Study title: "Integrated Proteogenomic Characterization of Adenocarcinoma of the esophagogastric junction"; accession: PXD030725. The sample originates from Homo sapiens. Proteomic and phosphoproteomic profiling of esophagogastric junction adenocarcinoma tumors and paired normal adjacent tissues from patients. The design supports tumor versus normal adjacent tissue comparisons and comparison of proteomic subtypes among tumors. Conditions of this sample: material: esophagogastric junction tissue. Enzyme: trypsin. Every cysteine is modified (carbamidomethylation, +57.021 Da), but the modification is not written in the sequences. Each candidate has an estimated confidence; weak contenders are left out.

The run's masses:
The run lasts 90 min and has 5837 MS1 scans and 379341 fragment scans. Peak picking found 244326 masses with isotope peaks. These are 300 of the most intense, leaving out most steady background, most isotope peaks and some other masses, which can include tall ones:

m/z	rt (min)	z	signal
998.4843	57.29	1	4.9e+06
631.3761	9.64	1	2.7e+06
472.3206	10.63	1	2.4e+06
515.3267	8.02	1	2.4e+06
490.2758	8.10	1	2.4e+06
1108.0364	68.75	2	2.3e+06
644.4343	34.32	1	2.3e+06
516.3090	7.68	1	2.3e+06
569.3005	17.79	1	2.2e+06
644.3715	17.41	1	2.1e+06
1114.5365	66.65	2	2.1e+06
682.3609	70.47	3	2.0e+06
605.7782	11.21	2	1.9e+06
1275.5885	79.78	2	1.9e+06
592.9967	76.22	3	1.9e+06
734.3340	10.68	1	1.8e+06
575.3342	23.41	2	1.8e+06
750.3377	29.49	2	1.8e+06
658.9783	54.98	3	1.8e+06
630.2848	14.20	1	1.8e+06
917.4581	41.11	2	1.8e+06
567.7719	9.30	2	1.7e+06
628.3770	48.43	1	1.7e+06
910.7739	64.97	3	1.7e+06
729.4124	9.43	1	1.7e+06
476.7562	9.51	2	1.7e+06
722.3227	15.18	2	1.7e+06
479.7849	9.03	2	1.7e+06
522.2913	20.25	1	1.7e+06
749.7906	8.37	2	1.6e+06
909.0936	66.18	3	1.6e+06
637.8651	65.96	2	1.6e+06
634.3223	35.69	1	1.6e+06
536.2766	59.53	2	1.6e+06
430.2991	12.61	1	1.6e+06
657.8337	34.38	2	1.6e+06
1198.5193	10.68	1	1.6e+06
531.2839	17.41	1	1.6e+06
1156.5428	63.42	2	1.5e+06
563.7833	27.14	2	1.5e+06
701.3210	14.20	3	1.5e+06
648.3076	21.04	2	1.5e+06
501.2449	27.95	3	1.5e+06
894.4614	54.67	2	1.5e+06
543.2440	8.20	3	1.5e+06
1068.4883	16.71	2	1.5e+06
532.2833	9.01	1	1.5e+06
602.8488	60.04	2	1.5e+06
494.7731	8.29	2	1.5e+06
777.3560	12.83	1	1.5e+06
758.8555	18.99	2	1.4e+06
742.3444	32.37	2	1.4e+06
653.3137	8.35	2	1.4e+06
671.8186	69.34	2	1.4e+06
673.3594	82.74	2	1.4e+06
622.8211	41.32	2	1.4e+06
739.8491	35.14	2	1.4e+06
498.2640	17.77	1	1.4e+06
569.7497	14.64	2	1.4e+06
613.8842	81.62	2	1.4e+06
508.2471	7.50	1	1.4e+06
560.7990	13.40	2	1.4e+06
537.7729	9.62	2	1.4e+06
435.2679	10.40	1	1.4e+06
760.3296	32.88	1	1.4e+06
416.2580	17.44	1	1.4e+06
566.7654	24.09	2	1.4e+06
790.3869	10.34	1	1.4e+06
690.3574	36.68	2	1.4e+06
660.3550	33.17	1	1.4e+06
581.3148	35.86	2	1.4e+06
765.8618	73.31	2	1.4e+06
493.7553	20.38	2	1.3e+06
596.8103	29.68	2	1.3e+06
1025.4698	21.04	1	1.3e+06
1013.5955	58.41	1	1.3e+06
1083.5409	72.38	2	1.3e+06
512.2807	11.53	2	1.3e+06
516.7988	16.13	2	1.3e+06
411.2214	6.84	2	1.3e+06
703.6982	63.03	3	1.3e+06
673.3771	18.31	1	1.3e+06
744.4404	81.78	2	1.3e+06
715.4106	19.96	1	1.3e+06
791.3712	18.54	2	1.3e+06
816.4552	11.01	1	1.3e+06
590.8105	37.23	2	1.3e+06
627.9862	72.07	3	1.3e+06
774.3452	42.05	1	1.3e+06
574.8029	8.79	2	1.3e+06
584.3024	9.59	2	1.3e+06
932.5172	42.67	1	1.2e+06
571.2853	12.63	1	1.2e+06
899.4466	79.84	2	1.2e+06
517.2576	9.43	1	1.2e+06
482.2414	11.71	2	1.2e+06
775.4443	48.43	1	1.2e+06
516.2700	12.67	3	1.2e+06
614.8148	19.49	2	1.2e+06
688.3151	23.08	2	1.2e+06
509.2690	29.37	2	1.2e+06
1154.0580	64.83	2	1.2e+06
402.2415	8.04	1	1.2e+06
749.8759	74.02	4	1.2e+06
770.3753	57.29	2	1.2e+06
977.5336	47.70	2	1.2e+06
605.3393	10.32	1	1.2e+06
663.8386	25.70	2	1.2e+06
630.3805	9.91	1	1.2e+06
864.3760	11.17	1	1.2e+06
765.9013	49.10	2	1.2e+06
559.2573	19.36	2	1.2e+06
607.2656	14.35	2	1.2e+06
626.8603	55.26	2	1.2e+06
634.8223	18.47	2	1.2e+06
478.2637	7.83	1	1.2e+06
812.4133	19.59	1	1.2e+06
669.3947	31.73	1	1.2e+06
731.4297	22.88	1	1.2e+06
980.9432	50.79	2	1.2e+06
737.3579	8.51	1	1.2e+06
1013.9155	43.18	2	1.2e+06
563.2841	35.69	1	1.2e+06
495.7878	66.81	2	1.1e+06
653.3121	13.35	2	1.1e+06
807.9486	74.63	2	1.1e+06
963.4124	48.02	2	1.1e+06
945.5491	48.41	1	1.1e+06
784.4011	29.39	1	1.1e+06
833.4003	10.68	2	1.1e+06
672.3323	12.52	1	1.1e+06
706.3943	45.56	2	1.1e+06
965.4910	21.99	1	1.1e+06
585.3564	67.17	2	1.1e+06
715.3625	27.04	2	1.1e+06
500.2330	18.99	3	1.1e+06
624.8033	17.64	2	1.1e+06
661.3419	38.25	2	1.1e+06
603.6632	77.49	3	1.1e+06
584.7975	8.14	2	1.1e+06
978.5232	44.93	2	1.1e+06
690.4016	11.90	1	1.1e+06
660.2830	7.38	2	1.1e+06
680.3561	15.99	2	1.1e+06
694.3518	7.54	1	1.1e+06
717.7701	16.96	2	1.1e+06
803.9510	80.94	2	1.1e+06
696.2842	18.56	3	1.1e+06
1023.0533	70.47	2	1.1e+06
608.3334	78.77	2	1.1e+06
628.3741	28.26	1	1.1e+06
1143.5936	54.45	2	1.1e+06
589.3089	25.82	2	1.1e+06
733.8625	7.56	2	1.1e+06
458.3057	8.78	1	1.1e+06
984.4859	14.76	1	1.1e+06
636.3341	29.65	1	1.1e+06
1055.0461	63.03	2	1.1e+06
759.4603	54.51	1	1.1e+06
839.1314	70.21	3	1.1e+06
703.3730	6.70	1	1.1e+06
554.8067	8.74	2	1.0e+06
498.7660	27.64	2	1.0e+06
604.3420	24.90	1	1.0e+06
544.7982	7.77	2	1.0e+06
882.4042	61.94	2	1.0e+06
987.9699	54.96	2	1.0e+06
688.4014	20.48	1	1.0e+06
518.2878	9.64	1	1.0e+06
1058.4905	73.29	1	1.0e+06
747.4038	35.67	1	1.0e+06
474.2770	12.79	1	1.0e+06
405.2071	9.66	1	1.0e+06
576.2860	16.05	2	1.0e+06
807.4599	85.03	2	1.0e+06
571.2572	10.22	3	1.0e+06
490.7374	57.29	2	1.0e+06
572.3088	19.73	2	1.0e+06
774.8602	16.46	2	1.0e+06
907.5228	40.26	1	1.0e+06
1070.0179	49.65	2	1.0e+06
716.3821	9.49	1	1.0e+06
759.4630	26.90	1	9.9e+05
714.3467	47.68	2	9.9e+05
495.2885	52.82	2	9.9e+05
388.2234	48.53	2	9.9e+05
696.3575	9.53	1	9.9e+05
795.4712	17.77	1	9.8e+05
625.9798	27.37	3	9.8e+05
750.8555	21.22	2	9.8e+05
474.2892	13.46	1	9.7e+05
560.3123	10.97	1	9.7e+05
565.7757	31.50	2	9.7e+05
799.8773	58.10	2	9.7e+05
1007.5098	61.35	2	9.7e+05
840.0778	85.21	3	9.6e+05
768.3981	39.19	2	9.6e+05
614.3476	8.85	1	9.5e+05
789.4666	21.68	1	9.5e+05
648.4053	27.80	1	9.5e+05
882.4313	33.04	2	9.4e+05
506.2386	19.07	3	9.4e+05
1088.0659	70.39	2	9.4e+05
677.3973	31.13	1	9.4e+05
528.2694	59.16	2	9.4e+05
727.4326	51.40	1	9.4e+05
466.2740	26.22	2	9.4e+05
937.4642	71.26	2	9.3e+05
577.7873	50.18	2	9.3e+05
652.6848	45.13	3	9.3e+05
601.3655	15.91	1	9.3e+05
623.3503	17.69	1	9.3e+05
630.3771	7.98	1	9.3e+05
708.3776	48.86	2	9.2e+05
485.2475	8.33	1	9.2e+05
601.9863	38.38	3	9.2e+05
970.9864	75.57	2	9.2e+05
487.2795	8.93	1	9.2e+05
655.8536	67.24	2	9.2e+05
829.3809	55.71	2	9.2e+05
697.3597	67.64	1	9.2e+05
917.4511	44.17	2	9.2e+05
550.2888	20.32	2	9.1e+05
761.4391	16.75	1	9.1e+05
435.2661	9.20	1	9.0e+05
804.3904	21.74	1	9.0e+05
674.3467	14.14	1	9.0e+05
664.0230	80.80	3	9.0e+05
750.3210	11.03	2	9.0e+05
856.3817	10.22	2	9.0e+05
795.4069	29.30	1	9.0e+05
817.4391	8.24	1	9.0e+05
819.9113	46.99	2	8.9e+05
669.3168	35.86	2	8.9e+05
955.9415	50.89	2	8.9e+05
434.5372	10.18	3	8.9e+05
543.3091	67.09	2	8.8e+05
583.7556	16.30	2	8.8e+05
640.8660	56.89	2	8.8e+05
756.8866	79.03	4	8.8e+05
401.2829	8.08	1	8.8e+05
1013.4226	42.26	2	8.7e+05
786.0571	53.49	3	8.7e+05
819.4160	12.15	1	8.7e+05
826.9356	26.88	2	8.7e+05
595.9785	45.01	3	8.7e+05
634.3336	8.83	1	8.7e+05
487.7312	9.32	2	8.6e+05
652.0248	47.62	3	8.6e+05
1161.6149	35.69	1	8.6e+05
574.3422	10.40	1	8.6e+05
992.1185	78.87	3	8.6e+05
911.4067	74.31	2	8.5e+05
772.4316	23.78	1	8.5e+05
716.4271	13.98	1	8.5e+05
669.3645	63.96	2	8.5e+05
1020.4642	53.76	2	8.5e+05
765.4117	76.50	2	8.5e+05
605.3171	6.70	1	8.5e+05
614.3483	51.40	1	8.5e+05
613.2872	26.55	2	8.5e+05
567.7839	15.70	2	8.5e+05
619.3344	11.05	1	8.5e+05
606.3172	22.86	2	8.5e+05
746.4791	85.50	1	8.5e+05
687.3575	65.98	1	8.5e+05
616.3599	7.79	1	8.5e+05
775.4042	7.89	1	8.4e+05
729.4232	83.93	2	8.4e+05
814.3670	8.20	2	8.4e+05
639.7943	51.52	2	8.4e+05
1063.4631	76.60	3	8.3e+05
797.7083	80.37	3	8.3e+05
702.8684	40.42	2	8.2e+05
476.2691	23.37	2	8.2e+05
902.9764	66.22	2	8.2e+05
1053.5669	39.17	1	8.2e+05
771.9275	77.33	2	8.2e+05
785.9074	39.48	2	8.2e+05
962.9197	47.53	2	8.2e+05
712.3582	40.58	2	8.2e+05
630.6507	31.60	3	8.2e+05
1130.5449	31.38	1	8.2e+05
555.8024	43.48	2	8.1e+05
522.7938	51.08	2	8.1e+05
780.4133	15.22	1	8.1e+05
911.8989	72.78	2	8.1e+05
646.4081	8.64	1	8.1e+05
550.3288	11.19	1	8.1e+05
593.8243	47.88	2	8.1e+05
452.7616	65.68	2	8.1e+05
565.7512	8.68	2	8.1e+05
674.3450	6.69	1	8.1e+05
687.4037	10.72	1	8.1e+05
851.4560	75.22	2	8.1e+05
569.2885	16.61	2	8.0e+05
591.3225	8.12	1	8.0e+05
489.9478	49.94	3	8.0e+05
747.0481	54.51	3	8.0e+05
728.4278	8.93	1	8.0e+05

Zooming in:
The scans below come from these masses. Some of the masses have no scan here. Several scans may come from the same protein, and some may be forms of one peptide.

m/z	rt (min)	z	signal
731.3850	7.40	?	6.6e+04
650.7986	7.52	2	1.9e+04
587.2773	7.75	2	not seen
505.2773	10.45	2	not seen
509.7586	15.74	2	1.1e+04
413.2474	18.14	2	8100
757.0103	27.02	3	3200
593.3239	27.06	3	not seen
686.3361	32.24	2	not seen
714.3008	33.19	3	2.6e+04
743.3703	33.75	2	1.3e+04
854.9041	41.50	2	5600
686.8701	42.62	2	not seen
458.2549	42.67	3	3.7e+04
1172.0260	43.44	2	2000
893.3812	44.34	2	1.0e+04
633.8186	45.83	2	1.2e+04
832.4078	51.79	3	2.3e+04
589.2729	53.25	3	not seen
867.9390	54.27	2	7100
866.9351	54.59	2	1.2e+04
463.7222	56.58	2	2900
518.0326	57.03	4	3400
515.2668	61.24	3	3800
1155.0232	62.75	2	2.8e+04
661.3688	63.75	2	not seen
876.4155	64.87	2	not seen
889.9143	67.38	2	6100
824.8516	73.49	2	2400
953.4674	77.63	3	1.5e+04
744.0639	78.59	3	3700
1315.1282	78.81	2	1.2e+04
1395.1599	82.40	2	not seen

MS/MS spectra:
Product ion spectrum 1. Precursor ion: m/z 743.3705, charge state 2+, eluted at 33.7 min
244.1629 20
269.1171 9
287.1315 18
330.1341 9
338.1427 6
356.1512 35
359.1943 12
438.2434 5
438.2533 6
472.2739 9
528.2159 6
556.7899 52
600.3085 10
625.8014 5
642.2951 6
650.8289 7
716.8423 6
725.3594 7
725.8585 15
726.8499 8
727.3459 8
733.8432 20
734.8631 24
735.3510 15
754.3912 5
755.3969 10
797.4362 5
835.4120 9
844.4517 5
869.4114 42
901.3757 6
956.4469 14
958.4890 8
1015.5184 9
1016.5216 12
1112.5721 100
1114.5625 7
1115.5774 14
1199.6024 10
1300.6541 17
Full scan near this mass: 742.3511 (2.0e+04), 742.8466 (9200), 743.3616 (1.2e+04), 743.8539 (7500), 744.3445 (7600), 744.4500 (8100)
Peak labels: 244.1629 [y2] | 359.1943 [y3] | 472.2739 [y4] | 844.4517 [y7] | 958.4890 [y8] | 1015.5184 [y9] | 1112.5721 [y10] | 556.7899 [y10^2] | 1199.6024 [y11] | 600.3085 [y11^2] | 1300.6541 [y12] | 650.8289 [y12^2] | 287.1315 [b3] | 642.2951 [b7] | 901.3757 [b9] | 356.1512 [b4-18] | 734.8631 [prec-17^2]
Call: GQTSPGNCVLLDPK 0.99
From: Lymphocyte antigen 75 (LY75, O60449)

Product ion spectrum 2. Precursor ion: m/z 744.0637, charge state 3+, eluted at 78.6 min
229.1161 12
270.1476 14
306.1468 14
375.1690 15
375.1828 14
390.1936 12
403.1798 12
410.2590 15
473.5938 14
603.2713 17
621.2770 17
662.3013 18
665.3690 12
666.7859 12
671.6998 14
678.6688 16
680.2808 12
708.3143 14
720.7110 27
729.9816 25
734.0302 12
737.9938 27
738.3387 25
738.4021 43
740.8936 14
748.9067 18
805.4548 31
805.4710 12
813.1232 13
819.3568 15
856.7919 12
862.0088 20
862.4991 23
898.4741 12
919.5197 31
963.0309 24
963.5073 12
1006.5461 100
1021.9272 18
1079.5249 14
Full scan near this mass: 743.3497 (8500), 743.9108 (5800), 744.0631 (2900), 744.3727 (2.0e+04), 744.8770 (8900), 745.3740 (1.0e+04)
Peak labels: 748.9067 [y14^2] | 805.4548 [y15^2] | 862.0088 [y16^2] | 919.5197 [y17^2] | 963.0309 [y18^2] | 1006.5461 [y19^2] | 306.1468 [b3] | 621.2770 [b6] | 375.1690 [b4-18] | 603.2713 [b6-18] | 738.4021 [prec-17^3] | 229.1161 [internal DL] | 403.1798 [internal SSDL]
Call: AFSSDLISIHSLADVEVVVTK 0.90
From: Lymphocyte antigen 75 (LY75, O60449)

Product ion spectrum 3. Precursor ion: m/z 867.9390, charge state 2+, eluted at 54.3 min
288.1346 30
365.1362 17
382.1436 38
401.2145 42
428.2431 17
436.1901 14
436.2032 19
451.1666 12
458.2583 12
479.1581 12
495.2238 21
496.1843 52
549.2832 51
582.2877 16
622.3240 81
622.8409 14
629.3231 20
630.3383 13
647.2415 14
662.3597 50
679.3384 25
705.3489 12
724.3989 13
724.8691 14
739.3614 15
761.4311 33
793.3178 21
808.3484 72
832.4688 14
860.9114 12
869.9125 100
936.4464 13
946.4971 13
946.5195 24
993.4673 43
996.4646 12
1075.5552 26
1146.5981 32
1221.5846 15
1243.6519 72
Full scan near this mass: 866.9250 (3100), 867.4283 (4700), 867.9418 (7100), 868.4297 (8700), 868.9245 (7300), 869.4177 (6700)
Peak labels: 495.2238 [y4] | 808.3484 [y7] | 936.4464 [y8] | 993.4673 [y9] | 1221.5846 [y11] | 288.1346 [b2] | 401.2145 [b3] | 629.3231 [b5] | 724.3989 [b6-18]
Call: TWLIDLGKPTDCSTK 0.99
From: Lymphocyte antigen 75 (LY75, O60449)

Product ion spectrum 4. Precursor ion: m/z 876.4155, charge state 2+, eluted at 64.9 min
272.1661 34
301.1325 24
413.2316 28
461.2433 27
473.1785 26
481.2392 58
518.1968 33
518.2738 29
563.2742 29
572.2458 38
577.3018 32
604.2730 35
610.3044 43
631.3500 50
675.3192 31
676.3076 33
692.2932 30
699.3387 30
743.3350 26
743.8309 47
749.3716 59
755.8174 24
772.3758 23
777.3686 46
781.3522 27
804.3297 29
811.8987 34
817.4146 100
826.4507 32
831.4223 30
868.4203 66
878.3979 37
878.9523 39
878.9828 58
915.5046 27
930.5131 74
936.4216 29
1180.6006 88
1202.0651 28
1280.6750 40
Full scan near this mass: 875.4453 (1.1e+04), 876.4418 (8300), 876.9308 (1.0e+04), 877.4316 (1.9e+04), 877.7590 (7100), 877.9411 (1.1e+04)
Peak labels: 461.2433 [y3] | 518.2738 [y4] | 631.3500 [y5] | 817.4146 [y7] | 930.5131 [y8] | 1180.6006 [y10] | 777.3686 [y13^2] | 473.1785 [b4] | 572.2458 [b5] | 804.3297 [b7-18]
Call: TPNCVSYLGELGQWK 0.99
From: Lymphocyte antigen 75 (LY75, O60449)

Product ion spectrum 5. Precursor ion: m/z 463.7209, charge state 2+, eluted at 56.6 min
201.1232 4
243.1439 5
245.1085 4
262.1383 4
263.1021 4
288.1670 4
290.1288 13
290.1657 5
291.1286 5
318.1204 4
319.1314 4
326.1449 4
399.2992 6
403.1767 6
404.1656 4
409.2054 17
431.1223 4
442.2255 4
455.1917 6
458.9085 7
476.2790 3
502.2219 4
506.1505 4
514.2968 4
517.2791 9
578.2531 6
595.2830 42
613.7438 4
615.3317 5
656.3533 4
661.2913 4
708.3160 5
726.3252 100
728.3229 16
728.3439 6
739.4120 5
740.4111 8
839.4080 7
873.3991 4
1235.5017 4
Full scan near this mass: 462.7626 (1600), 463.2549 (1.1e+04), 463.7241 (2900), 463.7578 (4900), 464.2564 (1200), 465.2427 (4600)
Peak labels: 262.1383 [y2] | 409.2054 [y3] | 595.2830 [y4] | 726.3252 [y5] | 839.4080 [y6] | 201.1232 [b2] | 245.1085 [y2-17] | 578.2531 [y4-17] | 708.3160 [y5-18] | 263.1021 [internal FD]
Call: SLMWFDK 0.99
From: Lymphocyte antigen 75 (LY75, O60449)

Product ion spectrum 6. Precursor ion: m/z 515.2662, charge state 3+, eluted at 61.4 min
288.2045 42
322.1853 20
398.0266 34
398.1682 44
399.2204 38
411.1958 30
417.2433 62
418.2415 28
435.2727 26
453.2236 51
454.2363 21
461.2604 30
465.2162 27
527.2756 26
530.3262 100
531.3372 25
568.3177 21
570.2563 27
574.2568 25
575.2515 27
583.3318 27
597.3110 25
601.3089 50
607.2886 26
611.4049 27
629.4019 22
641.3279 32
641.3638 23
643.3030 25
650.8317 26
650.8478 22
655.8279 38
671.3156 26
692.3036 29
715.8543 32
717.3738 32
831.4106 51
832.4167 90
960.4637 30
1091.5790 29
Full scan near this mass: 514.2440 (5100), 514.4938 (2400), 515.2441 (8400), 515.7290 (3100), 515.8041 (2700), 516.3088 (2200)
Peak labels: 288.2045 [y2] | 417.2433 [y3] | 530.3262 [y4] | 831.4106 [y7] | 1091.5790 [y9] | 715.8543 [y12^2] | 453.2236 [b4] | 641.3638 [y5-18] | 960.4637 [y8-18] | 641.3279 [y11-18^2] | 322.1853 [internal AHL]
Call: LMAHLFGDELEIR 0.99
From: Phenylalanine--tRNA ligase, mitochondrial (FARS2, O95363)

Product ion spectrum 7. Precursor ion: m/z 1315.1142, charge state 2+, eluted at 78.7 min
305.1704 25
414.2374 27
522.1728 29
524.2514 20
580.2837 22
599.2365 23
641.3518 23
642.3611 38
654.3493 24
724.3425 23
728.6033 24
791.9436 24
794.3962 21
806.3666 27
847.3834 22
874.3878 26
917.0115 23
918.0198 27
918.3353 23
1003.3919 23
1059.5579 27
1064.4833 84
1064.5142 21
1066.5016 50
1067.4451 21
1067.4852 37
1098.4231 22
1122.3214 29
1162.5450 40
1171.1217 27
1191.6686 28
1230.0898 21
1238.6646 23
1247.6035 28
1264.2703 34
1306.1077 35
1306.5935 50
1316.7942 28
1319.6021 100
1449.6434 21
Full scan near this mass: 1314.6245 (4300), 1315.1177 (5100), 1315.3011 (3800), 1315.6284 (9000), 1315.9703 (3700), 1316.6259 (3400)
Peak labels: 1064.4833 [y11] | 1319.6021 [y14] | 1067.4852 [b9] | 1162.5450 [b10-18] | 1306.1077 [prec-17^2]
Call: AVTFSNWNFLEPASPGGCVAMSTGK picked at isotope +1 0.50
From: Lymphocyte antigen 75 (LY75, O60449), if the peptide is right

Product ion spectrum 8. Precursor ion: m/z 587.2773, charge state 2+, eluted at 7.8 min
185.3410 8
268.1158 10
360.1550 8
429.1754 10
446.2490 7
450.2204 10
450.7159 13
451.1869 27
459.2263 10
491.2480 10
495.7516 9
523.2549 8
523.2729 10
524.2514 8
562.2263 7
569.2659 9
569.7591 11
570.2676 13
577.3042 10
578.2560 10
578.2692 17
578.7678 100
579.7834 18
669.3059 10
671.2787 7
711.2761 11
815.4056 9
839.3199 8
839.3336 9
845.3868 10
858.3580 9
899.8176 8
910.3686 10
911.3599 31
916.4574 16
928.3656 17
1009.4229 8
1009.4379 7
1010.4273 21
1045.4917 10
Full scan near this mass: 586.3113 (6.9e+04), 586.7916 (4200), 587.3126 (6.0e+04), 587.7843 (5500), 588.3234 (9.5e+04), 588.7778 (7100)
Peak labels: 577.3042 [y5] | 815.4056 [y7] | 916.4574 [y8] | 1045.4917 [y9] | 523.2549 [y9^2] | 429.1754 [b7^2] | 928.3656 [b8] | 450.2204 [y8-17^2] | 711.2761 [b6-17] | 839.3336 [b7-18] | 910.3686 [b8-18] | 911.3599 [b8-17] | 1009.4379 [b9-18] | 1010.4273 [b9-17] | 578.2692 [prec-18^2] | 578.7678 [prec-17^2]
Call: QETHTMEAVK 0.99
From: Phenylalanine--tRNA ligase, mitochondrial (FARS2, O95363)

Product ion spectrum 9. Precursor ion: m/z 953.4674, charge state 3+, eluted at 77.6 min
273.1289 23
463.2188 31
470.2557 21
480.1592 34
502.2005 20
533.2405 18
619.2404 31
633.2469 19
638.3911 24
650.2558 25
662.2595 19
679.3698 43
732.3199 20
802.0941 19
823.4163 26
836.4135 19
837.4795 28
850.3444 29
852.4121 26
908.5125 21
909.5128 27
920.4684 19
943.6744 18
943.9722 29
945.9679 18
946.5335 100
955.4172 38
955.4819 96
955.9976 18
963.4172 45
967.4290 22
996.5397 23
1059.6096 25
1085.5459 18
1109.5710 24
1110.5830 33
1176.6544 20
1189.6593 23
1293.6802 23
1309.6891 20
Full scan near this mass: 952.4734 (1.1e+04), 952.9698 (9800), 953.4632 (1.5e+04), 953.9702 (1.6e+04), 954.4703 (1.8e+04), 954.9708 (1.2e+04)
Peak labels: 837.4795 [y7] | 908.5125 [y8] | 1109.5710 [y10] | 1309.6891 [y12] | 463.2188 [b4] | 1110.5830 [y10+i]
Call: EAYVSCQNQGADLLSINSAAELTYLK 0.60
From: Lymphocyte antigen 75 (LY75, O60449), if the peptide is right

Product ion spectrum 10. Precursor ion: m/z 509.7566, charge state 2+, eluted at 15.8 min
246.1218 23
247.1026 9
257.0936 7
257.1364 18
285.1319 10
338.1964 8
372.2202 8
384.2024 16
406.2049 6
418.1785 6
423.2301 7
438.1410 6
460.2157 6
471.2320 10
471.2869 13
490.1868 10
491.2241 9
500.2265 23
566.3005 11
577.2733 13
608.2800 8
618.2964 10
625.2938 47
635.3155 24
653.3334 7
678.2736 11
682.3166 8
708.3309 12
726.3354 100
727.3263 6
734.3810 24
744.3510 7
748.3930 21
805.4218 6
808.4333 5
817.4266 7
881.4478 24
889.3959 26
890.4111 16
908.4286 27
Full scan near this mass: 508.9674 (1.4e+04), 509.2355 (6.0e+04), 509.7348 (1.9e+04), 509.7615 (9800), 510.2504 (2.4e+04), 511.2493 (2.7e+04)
Peak labels: 635.3155 [y5] | 734.3810 [y6] | 881.4478 [y7] | 285.1319 [b2] | 384.2024 [b3] | 471.2320 [b4] | 744.3510 [b6] | 418.1785 [y3-17] | 618.2964 [y5-17] | 566.3005 [b5-18] | 726.3354 [b6-18] | 257.1364 [a2] | 460.2157 [internal VSLC]
Call: HFVSLCQK 0.99
From: Lymphocyte antigen 75 (LY75, O60449)

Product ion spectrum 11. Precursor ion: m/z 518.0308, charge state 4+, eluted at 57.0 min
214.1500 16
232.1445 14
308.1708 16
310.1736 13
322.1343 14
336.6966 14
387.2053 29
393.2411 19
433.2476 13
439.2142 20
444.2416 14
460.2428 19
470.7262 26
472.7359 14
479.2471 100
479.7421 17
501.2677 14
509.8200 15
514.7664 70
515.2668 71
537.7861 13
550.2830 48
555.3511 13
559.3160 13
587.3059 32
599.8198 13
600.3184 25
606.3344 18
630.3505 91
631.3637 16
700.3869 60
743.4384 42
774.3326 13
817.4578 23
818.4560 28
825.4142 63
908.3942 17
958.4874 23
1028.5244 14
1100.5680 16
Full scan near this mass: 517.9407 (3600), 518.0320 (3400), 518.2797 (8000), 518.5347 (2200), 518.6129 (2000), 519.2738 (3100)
Peak labels: 460.2428 [y4] | 630.3505 [y6] | 743.4384 [y7] | 587.3059 [b5] | 700.3869 [b6] | 479.2471 [b8^2] | 1028.5244 [b9] | 514.7664 [b9^2] | 550.2830 [b10^2] | 599.8198 [b11^2] | 515.2668 [b9^2+i]
Call: HIHQALQEAAVQLLGVEGR 0.99
From: Phenylalanine--tRNA ligase, mitochondrial (FARS2, O95363)

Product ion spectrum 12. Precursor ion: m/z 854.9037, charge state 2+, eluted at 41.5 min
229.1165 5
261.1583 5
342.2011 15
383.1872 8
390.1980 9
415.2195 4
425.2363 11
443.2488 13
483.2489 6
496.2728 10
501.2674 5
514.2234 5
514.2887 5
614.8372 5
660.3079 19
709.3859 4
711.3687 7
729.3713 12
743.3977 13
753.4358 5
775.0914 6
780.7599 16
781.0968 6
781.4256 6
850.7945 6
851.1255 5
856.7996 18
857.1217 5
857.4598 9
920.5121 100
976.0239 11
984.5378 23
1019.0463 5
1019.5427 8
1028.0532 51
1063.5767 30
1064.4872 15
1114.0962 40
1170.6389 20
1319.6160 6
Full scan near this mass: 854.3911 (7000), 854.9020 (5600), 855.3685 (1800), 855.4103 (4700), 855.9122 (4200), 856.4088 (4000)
Peak labels: 1064.4872 [y11] | 1319.6160 [y14] | 660.3079 [y14^2] | 261.1583 [b2] | 390.1980 [b3]
Call: FLEPASPGGCVAMSTGK 0.50
From: Lymphocyte antigen 75 (LY75, O60449), if the peptide is right

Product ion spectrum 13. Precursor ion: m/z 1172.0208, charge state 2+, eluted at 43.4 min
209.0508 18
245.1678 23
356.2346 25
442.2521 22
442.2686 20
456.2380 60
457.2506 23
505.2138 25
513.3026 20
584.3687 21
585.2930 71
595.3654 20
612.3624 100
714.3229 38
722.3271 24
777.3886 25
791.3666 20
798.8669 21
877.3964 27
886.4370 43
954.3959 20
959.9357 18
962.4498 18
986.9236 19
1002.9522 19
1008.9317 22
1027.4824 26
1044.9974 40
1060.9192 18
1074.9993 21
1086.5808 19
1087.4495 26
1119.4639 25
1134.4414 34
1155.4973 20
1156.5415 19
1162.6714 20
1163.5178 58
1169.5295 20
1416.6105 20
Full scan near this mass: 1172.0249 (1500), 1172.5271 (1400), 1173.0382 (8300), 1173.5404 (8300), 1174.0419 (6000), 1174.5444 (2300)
Peak labels: 456.2380 [y4] | 585.2930 [y5] | 714.3229 [y6] | 877.3964 [y7] | 1155.4973 [y9] | 513.3026 [b6] | 612.3624 [b7] | 886.4370 [b9] | 1163.5178 [prec-17^2]
Call: AVASALVNCTNSYDYEEPDPK 0.75
From: Protein unc-45 homolog A (UNC45A, Q9H3U1), if the peptide is right

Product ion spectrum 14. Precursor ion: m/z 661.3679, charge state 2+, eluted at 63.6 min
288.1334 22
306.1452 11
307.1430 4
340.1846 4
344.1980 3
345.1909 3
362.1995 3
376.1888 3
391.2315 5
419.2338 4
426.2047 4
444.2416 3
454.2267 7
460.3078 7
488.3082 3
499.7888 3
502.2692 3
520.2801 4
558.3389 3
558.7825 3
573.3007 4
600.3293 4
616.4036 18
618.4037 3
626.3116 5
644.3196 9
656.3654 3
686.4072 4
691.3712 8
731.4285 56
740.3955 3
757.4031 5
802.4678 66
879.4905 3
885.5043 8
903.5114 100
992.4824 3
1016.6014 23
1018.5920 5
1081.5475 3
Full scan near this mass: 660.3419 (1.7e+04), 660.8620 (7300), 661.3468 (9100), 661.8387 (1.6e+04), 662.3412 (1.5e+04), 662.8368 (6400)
Peak labels: 460.3078 [y4] | 616.4036 [y6] | 731.4285 [y7] | 802.4678 [y8] | 903.5114 [y9] | 1016.6014 [y10] | 306.1452 [b3] | 419.2338 [b4] | 520.2801 [b5] | 885.5043 [y9-18] | 499.7888 [y10-18^2] | 288.1334 [b3-18] | 502.2692 [b5-18] | 573.3007 [b6-18] | 391.2315 [a4]
Call: ASFITAN[Deamidated]GVSLLK 0.99
From: Protein unc-45 homolog A (UNC45A, Q9H3U1)

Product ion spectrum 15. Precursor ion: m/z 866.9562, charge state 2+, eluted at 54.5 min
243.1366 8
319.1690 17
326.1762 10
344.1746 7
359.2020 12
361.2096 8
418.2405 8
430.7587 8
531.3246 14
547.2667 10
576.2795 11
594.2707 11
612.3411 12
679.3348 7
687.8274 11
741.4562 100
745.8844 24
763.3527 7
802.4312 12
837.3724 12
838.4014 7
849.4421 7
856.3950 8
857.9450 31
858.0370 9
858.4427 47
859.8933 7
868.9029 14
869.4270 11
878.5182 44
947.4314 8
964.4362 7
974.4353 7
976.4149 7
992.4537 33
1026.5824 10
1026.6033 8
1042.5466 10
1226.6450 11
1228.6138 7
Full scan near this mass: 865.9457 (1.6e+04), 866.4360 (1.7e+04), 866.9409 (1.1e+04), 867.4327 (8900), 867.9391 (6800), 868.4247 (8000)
Peak labels: 319.1690 [y3] | 418.2405 [y4] | 531.3246 [y5] | 741.4562 [y7] | 878.5182 [y8] | 1226.6450 [y11] | 745.8844 [y13^2] | 802.4312 [y14^2] | 243.1366 [b2] | 594.2707 [b5] | 992.4537 [b8] | 430.7587 [y8-18^2] | 326.1762 [b3-18] | 837.3724 [b7-18] | 974.4353 [b8-18] | 857.9450 [prec-18^2] | 858.4427 [prec-17^2]
Call: ELTYSNFHPLLVSGR 0.99
From: Lymphocyte antigen 75 (LY75, O60449)

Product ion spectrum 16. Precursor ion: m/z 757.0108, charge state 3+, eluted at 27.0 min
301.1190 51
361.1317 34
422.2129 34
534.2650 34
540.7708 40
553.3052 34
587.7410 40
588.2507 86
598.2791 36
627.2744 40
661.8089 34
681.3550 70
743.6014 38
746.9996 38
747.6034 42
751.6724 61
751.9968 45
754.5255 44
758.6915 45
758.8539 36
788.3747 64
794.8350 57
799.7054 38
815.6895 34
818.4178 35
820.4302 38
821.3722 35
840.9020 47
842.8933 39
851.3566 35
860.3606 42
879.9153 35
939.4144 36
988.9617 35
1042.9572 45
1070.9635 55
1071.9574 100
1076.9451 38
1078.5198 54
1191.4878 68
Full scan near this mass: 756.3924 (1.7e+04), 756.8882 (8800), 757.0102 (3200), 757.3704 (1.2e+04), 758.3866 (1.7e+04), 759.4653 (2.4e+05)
Peak labels: 681.3550 [y5] | 818.4178 [y6] | 1078.5198 [y8] | 1070.9635 [y18^2] | 588.2507 [b6] | 788.3747 [b8] | 1191.4878 [b11] | 794.8350 [b14^2] | 587.7410 [b11-17^2]
Call: KGGSEESLCDQPYHEIYTR 0.90
From: Lymphocyte antigen 75 (LY75, O60449)

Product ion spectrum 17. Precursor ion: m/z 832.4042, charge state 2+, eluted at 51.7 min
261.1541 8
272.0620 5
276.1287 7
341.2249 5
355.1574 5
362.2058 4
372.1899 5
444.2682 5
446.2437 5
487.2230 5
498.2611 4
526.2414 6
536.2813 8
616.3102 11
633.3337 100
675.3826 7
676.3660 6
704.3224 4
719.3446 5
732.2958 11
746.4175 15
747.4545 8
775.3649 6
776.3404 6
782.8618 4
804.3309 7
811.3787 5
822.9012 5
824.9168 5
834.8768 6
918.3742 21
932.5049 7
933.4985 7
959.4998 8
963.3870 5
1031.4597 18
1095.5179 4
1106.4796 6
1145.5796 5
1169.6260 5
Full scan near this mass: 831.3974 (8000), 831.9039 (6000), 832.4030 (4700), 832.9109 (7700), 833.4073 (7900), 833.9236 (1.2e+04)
Peak labels: 261.1541 [y2] | 536.2813 [y4] | 633.3337 [y5] | 746.4175 [y6] | 932.5049 [y7] | 782.8618 [y12^2] | 732.2958 [b6] | 918.3742 [b7] | 1031.4597 [b8] | 372.1899 [y3-17] | 616.3102 [y5-17]
Call: VQCSEQWIPFQNK 0.99
From: Lymphocyte antigen 75 (LY75, O60449)

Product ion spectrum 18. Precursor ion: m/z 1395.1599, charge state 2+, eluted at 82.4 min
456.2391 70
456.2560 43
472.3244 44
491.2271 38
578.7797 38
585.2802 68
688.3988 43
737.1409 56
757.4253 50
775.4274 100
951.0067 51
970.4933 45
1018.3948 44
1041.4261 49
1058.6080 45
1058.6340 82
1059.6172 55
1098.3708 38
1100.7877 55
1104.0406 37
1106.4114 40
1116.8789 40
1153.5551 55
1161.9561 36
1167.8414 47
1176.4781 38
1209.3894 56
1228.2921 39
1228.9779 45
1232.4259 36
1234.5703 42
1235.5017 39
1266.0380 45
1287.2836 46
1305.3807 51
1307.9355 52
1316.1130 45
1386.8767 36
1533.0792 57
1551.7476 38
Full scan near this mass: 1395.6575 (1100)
Peak labels: 456.2391 [y4] | 585.2802 [y5] | 688.3988 [b7] | 775.4274 [b8] | 1058.6340 [b11] | 757.4253 [b8-18]
Call: SVLFAVASALVNCTNSYDYEEPDPK 0.60
From: Protein unc-45 homolog A (UNC45A, Q9H3U1), if the peptide is right

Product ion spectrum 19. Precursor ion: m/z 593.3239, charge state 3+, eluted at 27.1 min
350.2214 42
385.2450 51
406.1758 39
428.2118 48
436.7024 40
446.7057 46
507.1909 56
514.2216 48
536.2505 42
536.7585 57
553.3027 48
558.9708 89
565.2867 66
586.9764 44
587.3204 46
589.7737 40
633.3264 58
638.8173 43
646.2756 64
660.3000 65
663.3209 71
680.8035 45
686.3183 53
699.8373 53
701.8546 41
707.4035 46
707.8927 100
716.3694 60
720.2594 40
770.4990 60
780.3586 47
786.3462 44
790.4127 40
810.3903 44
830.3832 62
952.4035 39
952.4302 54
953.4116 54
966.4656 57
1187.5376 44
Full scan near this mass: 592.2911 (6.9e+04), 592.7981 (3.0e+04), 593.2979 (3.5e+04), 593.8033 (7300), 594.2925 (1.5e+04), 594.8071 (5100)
Peak labels: 385.2450 [y6^2] | 707.4035 [y11^2] | 436.7024 [b7^2] | 587.3204 [prec-18^3]
Call: NLHNQQHHPLWLIK 0.60
From: Phenylalanine--tRNA ligase, mitochondrial (FARS2, O95363), if the peptide is right

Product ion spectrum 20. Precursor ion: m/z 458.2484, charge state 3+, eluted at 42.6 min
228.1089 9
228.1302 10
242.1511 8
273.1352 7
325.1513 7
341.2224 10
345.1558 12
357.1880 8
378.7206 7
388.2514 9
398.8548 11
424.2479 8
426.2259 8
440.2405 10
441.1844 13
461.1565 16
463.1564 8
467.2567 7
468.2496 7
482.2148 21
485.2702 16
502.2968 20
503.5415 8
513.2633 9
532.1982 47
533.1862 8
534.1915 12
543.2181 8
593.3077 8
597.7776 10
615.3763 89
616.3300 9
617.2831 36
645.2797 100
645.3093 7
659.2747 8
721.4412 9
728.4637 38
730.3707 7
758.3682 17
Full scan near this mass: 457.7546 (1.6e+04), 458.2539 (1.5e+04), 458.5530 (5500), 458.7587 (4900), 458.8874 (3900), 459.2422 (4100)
Peak labels: 388.2514 [y3] | 502.2968 [y4] | 615.3763 [y5] | 728.4637 [y6] | 461.1565 [b3] | 532.1982 [b4] | 645.2797 [b5] | 758.3682 [b6] | 485.2702 [y4-17] | 273.1352 [a2] | 617.2831 [a5] | 730.3707 [a6] | 242.1511 [internal LQ] | 345.1558 [internal CAL] | 482.2148 [internal HCAL]
Call: YHCALILNLQK 0.99
From: Lymphocyte antigen 75 (LY75, O60449)

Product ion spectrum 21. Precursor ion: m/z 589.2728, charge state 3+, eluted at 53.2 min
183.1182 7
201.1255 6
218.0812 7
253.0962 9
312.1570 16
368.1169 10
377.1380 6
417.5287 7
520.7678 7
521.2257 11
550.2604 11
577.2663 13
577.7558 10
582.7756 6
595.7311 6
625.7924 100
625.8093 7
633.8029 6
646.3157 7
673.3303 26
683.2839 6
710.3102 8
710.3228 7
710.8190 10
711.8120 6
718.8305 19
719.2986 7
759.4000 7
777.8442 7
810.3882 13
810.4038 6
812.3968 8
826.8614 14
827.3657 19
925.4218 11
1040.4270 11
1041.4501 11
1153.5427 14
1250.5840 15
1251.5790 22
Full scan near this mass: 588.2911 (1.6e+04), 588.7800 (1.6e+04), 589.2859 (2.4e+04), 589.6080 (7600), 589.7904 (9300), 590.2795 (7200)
Peak labels: 673.3303 [y5] | 810.3882 [y6] | 925.4218 [y7] | 1040.4270 [y8] | 1153.5427 [y9] | 577.2663 [y9^2] | 1250.5840 [y10] | 625.7924 [y10^2] | 718.8305 [y11^2] | 826.8614 [y13^2] | 201.1255 [b2] | 710.3228 [y11-17^2] | 312.1570 [b3-18] | 368.1169 [internal DDH] | 710.8190 [y11-17^2+i] | 827.3657 [y13^2+i] | 1251.5790 [y10+i]
Call: ISEWPIDDHFTYSR 0.99
From: Lymphocyte antigen 75 (LY75, O60449)

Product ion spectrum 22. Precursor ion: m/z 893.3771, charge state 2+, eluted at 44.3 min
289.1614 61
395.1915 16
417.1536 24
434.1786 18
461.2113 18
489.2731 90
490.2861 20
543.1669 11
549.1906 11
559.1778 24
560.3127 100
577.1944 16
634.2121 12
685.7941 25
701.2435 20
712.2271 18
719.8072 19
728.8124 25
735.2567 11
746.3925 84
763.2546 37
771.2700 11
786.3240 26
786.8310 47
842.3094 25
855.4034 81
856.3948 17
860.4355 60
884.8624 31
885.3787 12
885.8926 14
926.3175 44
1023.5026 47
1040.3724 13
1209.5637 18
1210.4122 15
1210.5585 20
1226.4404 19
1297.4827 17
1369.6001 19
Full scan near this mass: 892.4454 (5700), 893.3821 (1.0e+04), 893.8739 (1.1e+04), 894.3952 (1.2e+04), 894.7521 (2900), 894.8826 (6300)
Peak labels: 289.1614 [y3] | 489.2731 [y5] | 560.3127 [y6] | 746.3925 [y7] | 860.4355 [y8] | 1023.5026 [y9] | 1209.5637 [y11] | 1369.6001 [y12] | 728.8124 [y13^2] | 786.3240 [y14^2] | 417.1536 [b4] | 577.1944 [b5] | 634.2121 [b6] | 763.2546 [b7] | 926.3175 [b8] | 1040.3724 [b9] | 1226.4404 [b10] | 1297.4827 [b11] | 719.8072 [y13-18^2] | 559.1778 [b5-18] | 735.2567 [a7] | 884.8624 [prec-17^2] | 786.8310 [y14^2+i] | 1210.5585 [y11+i]
Call: DVDSCGEYNWATVGGR 0.99
From: Lymphocyte antigen 75 (LY75, O60449)

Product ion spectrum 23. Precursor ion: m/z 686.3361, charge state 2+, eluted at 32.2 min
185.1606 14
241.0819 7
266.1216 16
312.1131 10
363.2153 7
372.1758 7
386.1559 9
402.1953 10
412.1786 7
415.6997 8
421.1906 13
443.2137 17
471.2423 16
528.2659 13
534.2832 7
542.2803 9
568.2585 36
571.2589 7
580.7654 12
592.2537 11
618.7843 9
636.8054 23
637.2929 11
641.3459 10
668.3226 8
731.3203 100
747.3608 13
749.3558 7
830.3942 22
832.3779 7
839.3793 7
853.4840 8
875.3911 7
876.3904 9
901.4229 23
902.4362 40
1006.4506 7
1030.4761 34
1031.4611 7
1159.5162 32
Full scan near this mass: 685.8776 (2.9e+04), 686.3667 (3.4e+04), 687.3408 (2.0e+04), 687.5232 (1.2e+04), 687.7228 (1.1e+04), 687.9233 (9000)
Peak labels: 421.1906 [y3] | 568.2585 [y4] | 731.3203 [y5] | 830.3942 [y6] | 415.6997 [y6^2] | 901.4229 [y7] | 1030.4761 [y8] | 1159.5162 [y9] | 636.8054 [y10^2] | 471.2423 [b4] | 542.2803 [b5] | 641.3459 [b6] | 266.1216 [y2-18] | 571.2589 [y9-18^2] | 372.1758 [internal IEE] | 443.2137 [internal IEEA]
Call: VIEEAVYFHQH 0.99
From: Lymphocyte antigen 75 (LY75, O60449)

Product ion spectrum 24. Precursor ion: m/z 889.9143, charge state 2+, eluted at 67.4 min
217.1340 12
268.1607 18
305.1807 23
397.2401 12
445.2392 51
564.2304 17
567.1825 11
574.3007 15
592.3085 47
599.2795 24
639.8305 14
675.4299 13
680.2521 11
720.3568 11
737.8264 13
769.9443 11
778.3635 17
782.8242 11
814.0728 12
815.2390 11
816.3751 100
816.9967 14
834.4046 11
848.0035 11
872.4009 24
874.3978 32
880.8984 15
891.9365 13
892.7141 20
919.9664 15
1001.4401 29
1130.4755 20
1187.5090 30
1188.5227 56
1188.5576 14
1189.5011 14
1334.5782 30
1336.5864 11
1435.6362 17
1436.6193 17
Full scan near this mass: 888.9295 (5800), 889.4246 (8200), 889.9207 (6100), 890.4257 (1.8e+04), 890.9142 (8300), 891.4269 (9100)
Peak labels: 305.1807 [y3] | 599.2795 [y5] | 872.4009 [y7] | 1001.4401 [y8] | 1130.4755 [y9] | 1187.5090 [y10] | 1334.5782 [y11] | 1435.6362 [y12] | 816.3751 [y14^2] | 445.2392 [b4] | 592.3085 [b5] | 778.3635 [b7] | 574.3007 [b5-18] | 217.1340 [a2] | 880.8984 [prec-18^2]
Call: FPVTFGEECLYMSAK 0.99
From: Lymphocyte antigen 75 (LY75, O60449)

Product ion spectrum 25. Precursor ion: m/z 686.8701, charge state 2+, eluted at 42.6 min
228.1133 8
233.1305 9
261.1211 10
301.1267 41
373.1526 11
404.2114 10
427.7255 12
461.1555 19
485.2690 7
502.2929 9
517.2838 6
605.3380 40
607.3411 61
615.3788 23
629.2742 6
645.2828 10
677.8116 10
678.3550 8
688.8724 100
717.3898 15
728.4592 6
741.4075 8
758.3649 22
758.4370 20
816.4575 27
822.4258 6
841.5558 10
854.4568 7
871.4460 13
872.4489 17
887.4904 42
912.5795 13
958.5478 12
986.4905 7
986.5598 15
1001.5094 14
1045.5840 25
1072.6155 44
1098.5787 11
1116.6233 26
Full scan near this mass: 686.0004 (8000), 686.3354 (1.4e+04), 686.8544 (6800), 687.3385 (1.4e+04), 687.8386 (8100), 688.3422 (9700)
Same neutral mass as scan 20, in a different charge state and at about the same time. The peaks in common include scan 20's b3, b5, b6, y4, y5 and y6.
Peak labels: 502.2929 [y4] | 615.3788 [y5] | 728.4592 [y6] | 841.5558 [y7] | 912.5795 [y8] | 1072.6155 [y9] | 605.3380 [y10^2] | 301.1267 [b2] | 461.1555 [b3] | 645.2828 [b5] | 758.3649 [b6] | 871.4460 [b7] | 1098.5787 [b9] | 485.2690 [y4-17] | 678.3550 [prec-17^2]
Call: YHCALILNLQK 0.99
From: Lymphocyte antigen 75 (LY75, O60449)

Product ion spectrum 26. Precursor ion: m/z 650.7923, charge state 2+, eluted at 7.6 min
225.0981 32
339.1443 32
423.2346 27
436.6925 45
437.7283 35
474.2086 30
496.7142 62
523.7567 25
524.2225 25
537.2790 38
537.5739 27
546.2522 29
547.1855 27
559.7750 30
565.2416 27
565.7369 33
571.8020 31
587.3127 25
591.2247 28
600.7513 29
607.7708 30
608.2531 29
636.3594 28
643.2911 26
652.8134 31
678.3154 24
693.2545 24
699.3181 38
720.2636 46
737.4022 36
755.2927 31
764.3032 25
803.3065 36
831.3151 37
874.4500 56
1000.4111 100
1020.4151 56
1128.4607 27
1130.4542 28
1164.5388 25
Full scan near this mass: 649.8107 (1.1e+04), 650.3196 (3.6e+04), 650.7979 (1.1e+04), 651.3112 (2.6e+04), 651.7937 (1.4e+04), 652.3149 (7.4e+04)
Peak labels: 537.2790 [y5] | 737.4022 [y7] | 874.4500 [y8] | 437.7283 [y8^2] | 764.3032 [b6]
Call: CEHHSLYGAAR 0.90
From: Lymphocyte antigen 75 (LY75, O60449)

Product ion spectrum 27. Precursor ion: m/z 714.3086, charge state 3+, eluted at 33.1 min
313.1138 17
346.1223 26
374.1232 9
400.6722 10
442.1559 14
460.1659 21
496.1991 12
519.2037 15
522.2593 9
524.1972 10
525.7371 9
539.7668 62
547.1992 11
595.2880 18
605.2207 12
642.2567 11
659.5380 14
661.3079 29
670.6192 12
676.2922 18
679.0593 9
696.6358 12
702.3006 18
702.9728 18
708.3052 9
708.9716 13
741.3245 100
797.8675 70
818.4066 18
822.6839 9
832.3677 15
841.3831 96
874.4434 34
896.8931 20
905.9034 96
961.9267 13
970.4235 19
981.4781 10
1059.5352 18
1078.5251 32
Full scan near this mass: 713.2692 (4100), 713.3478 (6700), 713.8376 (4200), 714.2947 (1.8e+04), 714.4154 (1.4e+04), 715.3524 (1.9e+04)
Peak labels: 818.4066 [y6] | 981.4781 [y7] | 1078.5251 [y8] | 539.7668 [y8^2] | 661.3079 [y10^2] | 741.3245 [y11^2] | 797.8675 [y12^2] | 841.3831 [y13^2] | 905.9034 [y14^2] | 970.4235 [y15^2] | 676.2922 [y16^3] | 460.1659 [b5] | 547.1992 [b6] | 595.2880 [y9-17^2] | 896.8931 [y14-18^2] | 313.1138 [b4-18] | 442.1559 [b5-18] | 519.2037 [a6] | 708.3052 [prec-18^3] | 346.1223 [internal SEE]
Call: GGSEESLCDQPYHEIYTR 0.99
From: Lymphocyte antigen 75 (LY75, O60449)

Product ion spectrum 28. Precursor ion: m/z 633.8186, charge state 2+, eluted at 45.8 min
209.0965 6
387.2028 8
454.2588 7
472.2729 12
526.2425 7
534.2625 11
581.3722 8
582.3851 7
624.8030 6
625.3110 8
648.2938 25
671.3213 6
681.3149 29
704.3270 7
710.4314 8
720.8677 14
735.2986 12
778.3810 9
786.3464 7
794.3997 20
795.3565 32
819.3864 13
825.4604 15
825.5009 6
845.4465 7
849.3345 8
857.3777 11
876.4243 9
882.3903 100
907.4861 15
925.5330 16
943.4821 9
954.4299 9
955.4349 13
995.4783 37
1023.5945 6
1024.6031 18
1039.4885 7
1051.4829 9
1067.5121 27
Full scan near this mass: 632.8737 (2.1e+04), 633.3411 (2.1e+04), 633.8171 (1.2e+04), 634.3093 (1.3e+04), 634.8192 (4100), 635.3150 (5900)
Peak labels: 648.2938 [y5] | 795.3565 [y6] | 882.3903 [y7] | 995.4783 [y8] | 472.2729 [b5] | 454.2588 [b5-18] | 624.8030 [prec-18^2] | 625.3110 [prec-17^2]
Call: TGLLSFEESQR 0.90
From: Large subunit GTPase 1 homolog (LSG1, Q9H089)

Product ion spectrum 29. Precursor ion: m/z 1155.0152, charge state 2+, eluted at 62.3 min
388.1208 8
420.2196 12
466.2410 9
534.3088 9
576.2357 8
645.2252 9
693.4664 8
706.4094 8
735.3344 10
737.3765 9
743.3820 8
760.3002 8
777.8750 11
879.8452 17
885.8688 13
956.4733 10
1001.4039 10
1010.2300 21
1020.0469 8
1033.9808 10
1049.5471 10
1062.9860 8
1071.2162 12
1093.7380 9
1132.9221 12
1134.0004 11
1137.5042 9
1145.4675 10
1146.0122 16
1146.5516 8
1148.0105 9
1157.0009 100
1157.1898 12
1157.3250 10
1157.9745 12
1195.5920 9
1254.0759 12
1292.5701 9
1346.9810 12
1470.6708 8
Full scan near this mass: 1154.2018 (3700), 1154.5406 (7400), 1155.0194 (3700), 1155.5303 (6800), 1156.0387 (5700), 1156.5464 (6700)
Peak labels: 420.2196 [y3] | 1195.5920 [y10] | 576.2357 [b5] | 1146.0122 [prec-18^2]
Call: NEQFGSCYQFNTQTALSWK 0.60
From: Lymphocyte antigen 75 (LY75, O60449), if the peptide is right

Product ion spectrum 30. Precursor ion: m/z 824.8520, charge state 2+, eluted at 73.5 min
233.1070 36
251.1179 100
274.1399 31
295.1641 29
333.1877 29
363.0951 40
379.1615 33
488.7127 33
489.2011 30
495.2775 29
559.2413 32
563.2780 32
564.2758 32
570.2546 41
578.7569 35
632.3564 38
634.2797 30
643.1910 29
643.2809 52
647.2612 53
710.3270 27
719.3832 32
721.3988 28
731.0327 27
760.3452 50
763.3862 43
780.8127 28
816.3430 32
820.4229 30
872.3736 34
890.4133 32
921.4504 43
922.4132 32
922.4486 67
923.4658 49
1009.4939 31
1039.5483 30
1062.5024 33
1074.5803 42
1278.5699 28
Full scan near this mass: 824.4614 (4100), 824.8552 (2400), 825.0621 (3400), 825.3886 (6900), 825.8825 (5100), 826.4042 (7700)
Peak labels: 333.1877 [y2] | 632.3564 [y4] | 763.3862 [y5] | 921.4504 [y7] | 251.1179 [a2] | 816.3430 [prec-17^2]
Call: MFSCDSSAMLWWK 0.90
From: Lymphocyte antigen 75 (LY75, O60449)

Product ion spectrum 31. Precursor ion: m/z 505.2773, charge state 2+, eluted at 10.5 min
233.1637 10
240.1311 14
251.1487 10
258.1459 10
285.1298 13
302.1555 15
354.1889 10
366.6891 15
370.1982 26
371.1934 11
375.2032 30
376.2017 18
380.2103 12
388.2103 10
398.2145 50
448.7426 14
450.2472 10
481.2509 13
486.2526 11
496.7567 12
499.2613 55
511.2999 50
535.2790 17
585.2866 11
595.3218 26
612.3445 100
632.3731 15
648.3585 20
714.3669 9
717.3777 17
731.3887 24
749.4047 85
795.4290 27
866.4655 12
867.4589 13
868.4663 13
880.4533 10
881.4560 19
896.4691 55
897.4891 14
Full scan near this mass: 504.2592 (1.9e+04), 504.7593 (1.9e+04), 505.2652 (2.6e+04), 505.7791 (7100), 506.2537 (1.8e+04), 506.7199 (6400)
Peak labels: 499.2613 [y4] | 612.3445 [y5] | 749.4047 [y6] | 375.2032 [y6^2] | 896.4691 [y7] | 448.7426 [y7^2] | 398.2145 [b3] | 511.2999 [b4] | 648.3585 [b5] | 258.1459 [y2-17] | 481.2509 [y4-18] | 595.3218 [y5-17] | 731.3887 [y6-18] | 366.6891 [y6-17^2] | 380.2103 [b3-18] | 717.3777 [b6-18] | 233.1637 [a2] | 251.1487 [internal HL] | 388.2103 [internal HLH] | 535.2790 [internal FHLH]
Call: LFHLHSQK 0.99
From: Lymphocyte antigen 75 (LY75, O60449)

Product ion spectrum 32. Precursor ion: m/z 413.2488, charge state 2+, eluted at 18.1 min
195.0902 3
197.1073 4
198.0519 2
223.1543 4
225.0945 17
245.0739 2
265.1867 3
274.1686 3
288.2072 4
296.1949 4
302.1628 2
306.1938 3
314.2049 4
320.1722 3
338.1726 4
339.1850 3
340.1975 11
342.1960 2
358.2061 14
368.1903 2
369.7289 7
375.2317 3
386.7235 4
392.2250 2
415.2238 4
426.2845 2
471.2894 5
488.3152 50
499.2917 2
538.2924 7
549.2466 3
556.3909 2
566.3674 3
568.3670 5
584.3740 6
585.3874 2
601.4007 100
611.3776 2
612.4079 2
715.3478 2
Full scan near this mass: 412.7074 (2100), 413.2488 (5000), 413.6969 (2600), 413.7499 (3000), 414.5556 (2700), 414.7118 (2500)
Peak labels: 288.2072 [y2] | 375.2317 [y3] | 488.3152 [y4] | 601.4007 [y5] | 369.7289 [y6^2] | 225.0945 [b2] | 338.1726 [b3] | 538.2924 [b5] | 358.2061 [y3-17] | 471.2894 [y4-17] | 584.3740 [y5-17] | 320.1722 [b3-18] | 296.1949 [internal ILS-18] | 314.2049 [internal ILS]
Call: SHILSIR 0.99
From: Lymphocyte antigen 75 (LY75, O60449)

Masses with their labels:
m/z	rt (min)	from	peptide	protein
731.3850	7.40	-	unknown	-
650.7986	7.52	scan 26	CEHHSLYGAAR	LY75
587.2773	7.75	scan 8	QETHTMEAVK	FARS2
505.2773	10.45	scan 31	LFHLHSQK	LY75
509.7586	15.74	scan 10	HFVSLCQK	LY75
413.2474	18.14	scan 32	SHILSIR	LY75
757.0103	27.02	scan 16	KGGSEESLCDQPYHEIYTR	LY75
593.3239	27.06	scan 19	NLHNQQHHPLWLIK (uncertain)	FARS2, if the peptide is right
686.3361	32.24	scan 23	VIEEAVYFHQH	LY75
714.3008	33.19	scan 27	GGSEESLCDQPYHEIYTR	LY75
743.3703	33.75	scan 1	GQTSPGNCVLLDPK	LY75
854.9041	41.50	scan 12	FLEPASPGGCVAMSTGK (uncertain)	LY75, if the peptide is right
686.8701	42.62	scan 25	YHCALILNLQK	LY75
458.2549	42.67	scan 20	YHCALILNLQK	LY75
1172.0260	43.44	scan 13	AVASALVNCTNSYDYEEPDPK (uncertain)	UNC45A, if the peptide is right
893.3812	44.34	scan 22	DVDSCGEYNWATVGGR	LY75
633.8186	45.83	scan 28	TGLLSFEESQR	LSG1
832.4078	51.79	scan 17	VQCSEQWIPFQNK	LY75
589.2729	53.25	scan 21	ISEWPIDDHFTYSR	LY75
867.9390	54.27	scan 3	TWLIDLGKPTDCSTK	LY75
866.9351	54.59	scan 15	ELTYSNFHPLLVSGR	LY75
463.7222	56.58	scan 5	SLMWFDK	LY75
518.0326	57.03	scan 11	HIHQALQEAAVQLLGVEGR	FARS2
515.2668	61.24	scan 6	LMAHLFGDELEIR	FARS2
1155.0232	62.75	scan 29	NEQFGSCYQFNTQTALSWK (uncertain)	LY75, if the peptide is right
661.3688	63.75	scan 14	ASFITAN[Deamidated]GVSLLK	UNC45A
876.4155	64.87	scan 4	TPNCVSYLGELGQWK	LY75
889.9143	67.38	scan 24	FPVTFGEECLYMSAK	LY75
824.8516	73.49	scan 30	MFSCDSSAMLWWK	LY75
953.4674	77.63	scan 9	EAYVSCQNQGADLLSINSAAELTYLK (uncertain)	LY75, if the peptide is right
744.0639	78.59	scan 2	AFSSDLISIHSLADVEVVVTK	LY75
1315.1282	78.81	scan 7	AVTFSNWNFLEPASPGGCVAMSTGK picked at isotope +1 (uncertain)	LY75, if the peptide is right
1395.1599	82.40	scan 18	SVLFAVASALVNCTNSYDYEEPDPK (uncertain)	UNC45A, if the peptide is right

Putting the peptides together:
- Scans 1, 2, 3, 4, 5, 10, 15, 16, 17, 20, 21, 22, 23, 24, 25, 26, 27, 30, 31 and 32: 19 peptides of Lymphocyte antigen 75 (LY75, O60449). These scans cover residues 75-82, 97-120, 142-160, 391-411, 459-473, 562-577, 877-890, 896-925, 949-961, 1030-1044, 1058-1068, 1084-1091, 1284-1290, 1322-1328, 1365-1375 and 1481-1494 of its 1722 residues. Scans 7, 9, 12 and 29 may belong here too.
- Scans 6, 8 and 11: 3 peptides of Phenylalanine--tRNA ligase, mitochondrial (FARS2, O95363). These scans cover residues 228-237, 250-262 and 432-450 of its 451 residues. Scan 19 may belong here too.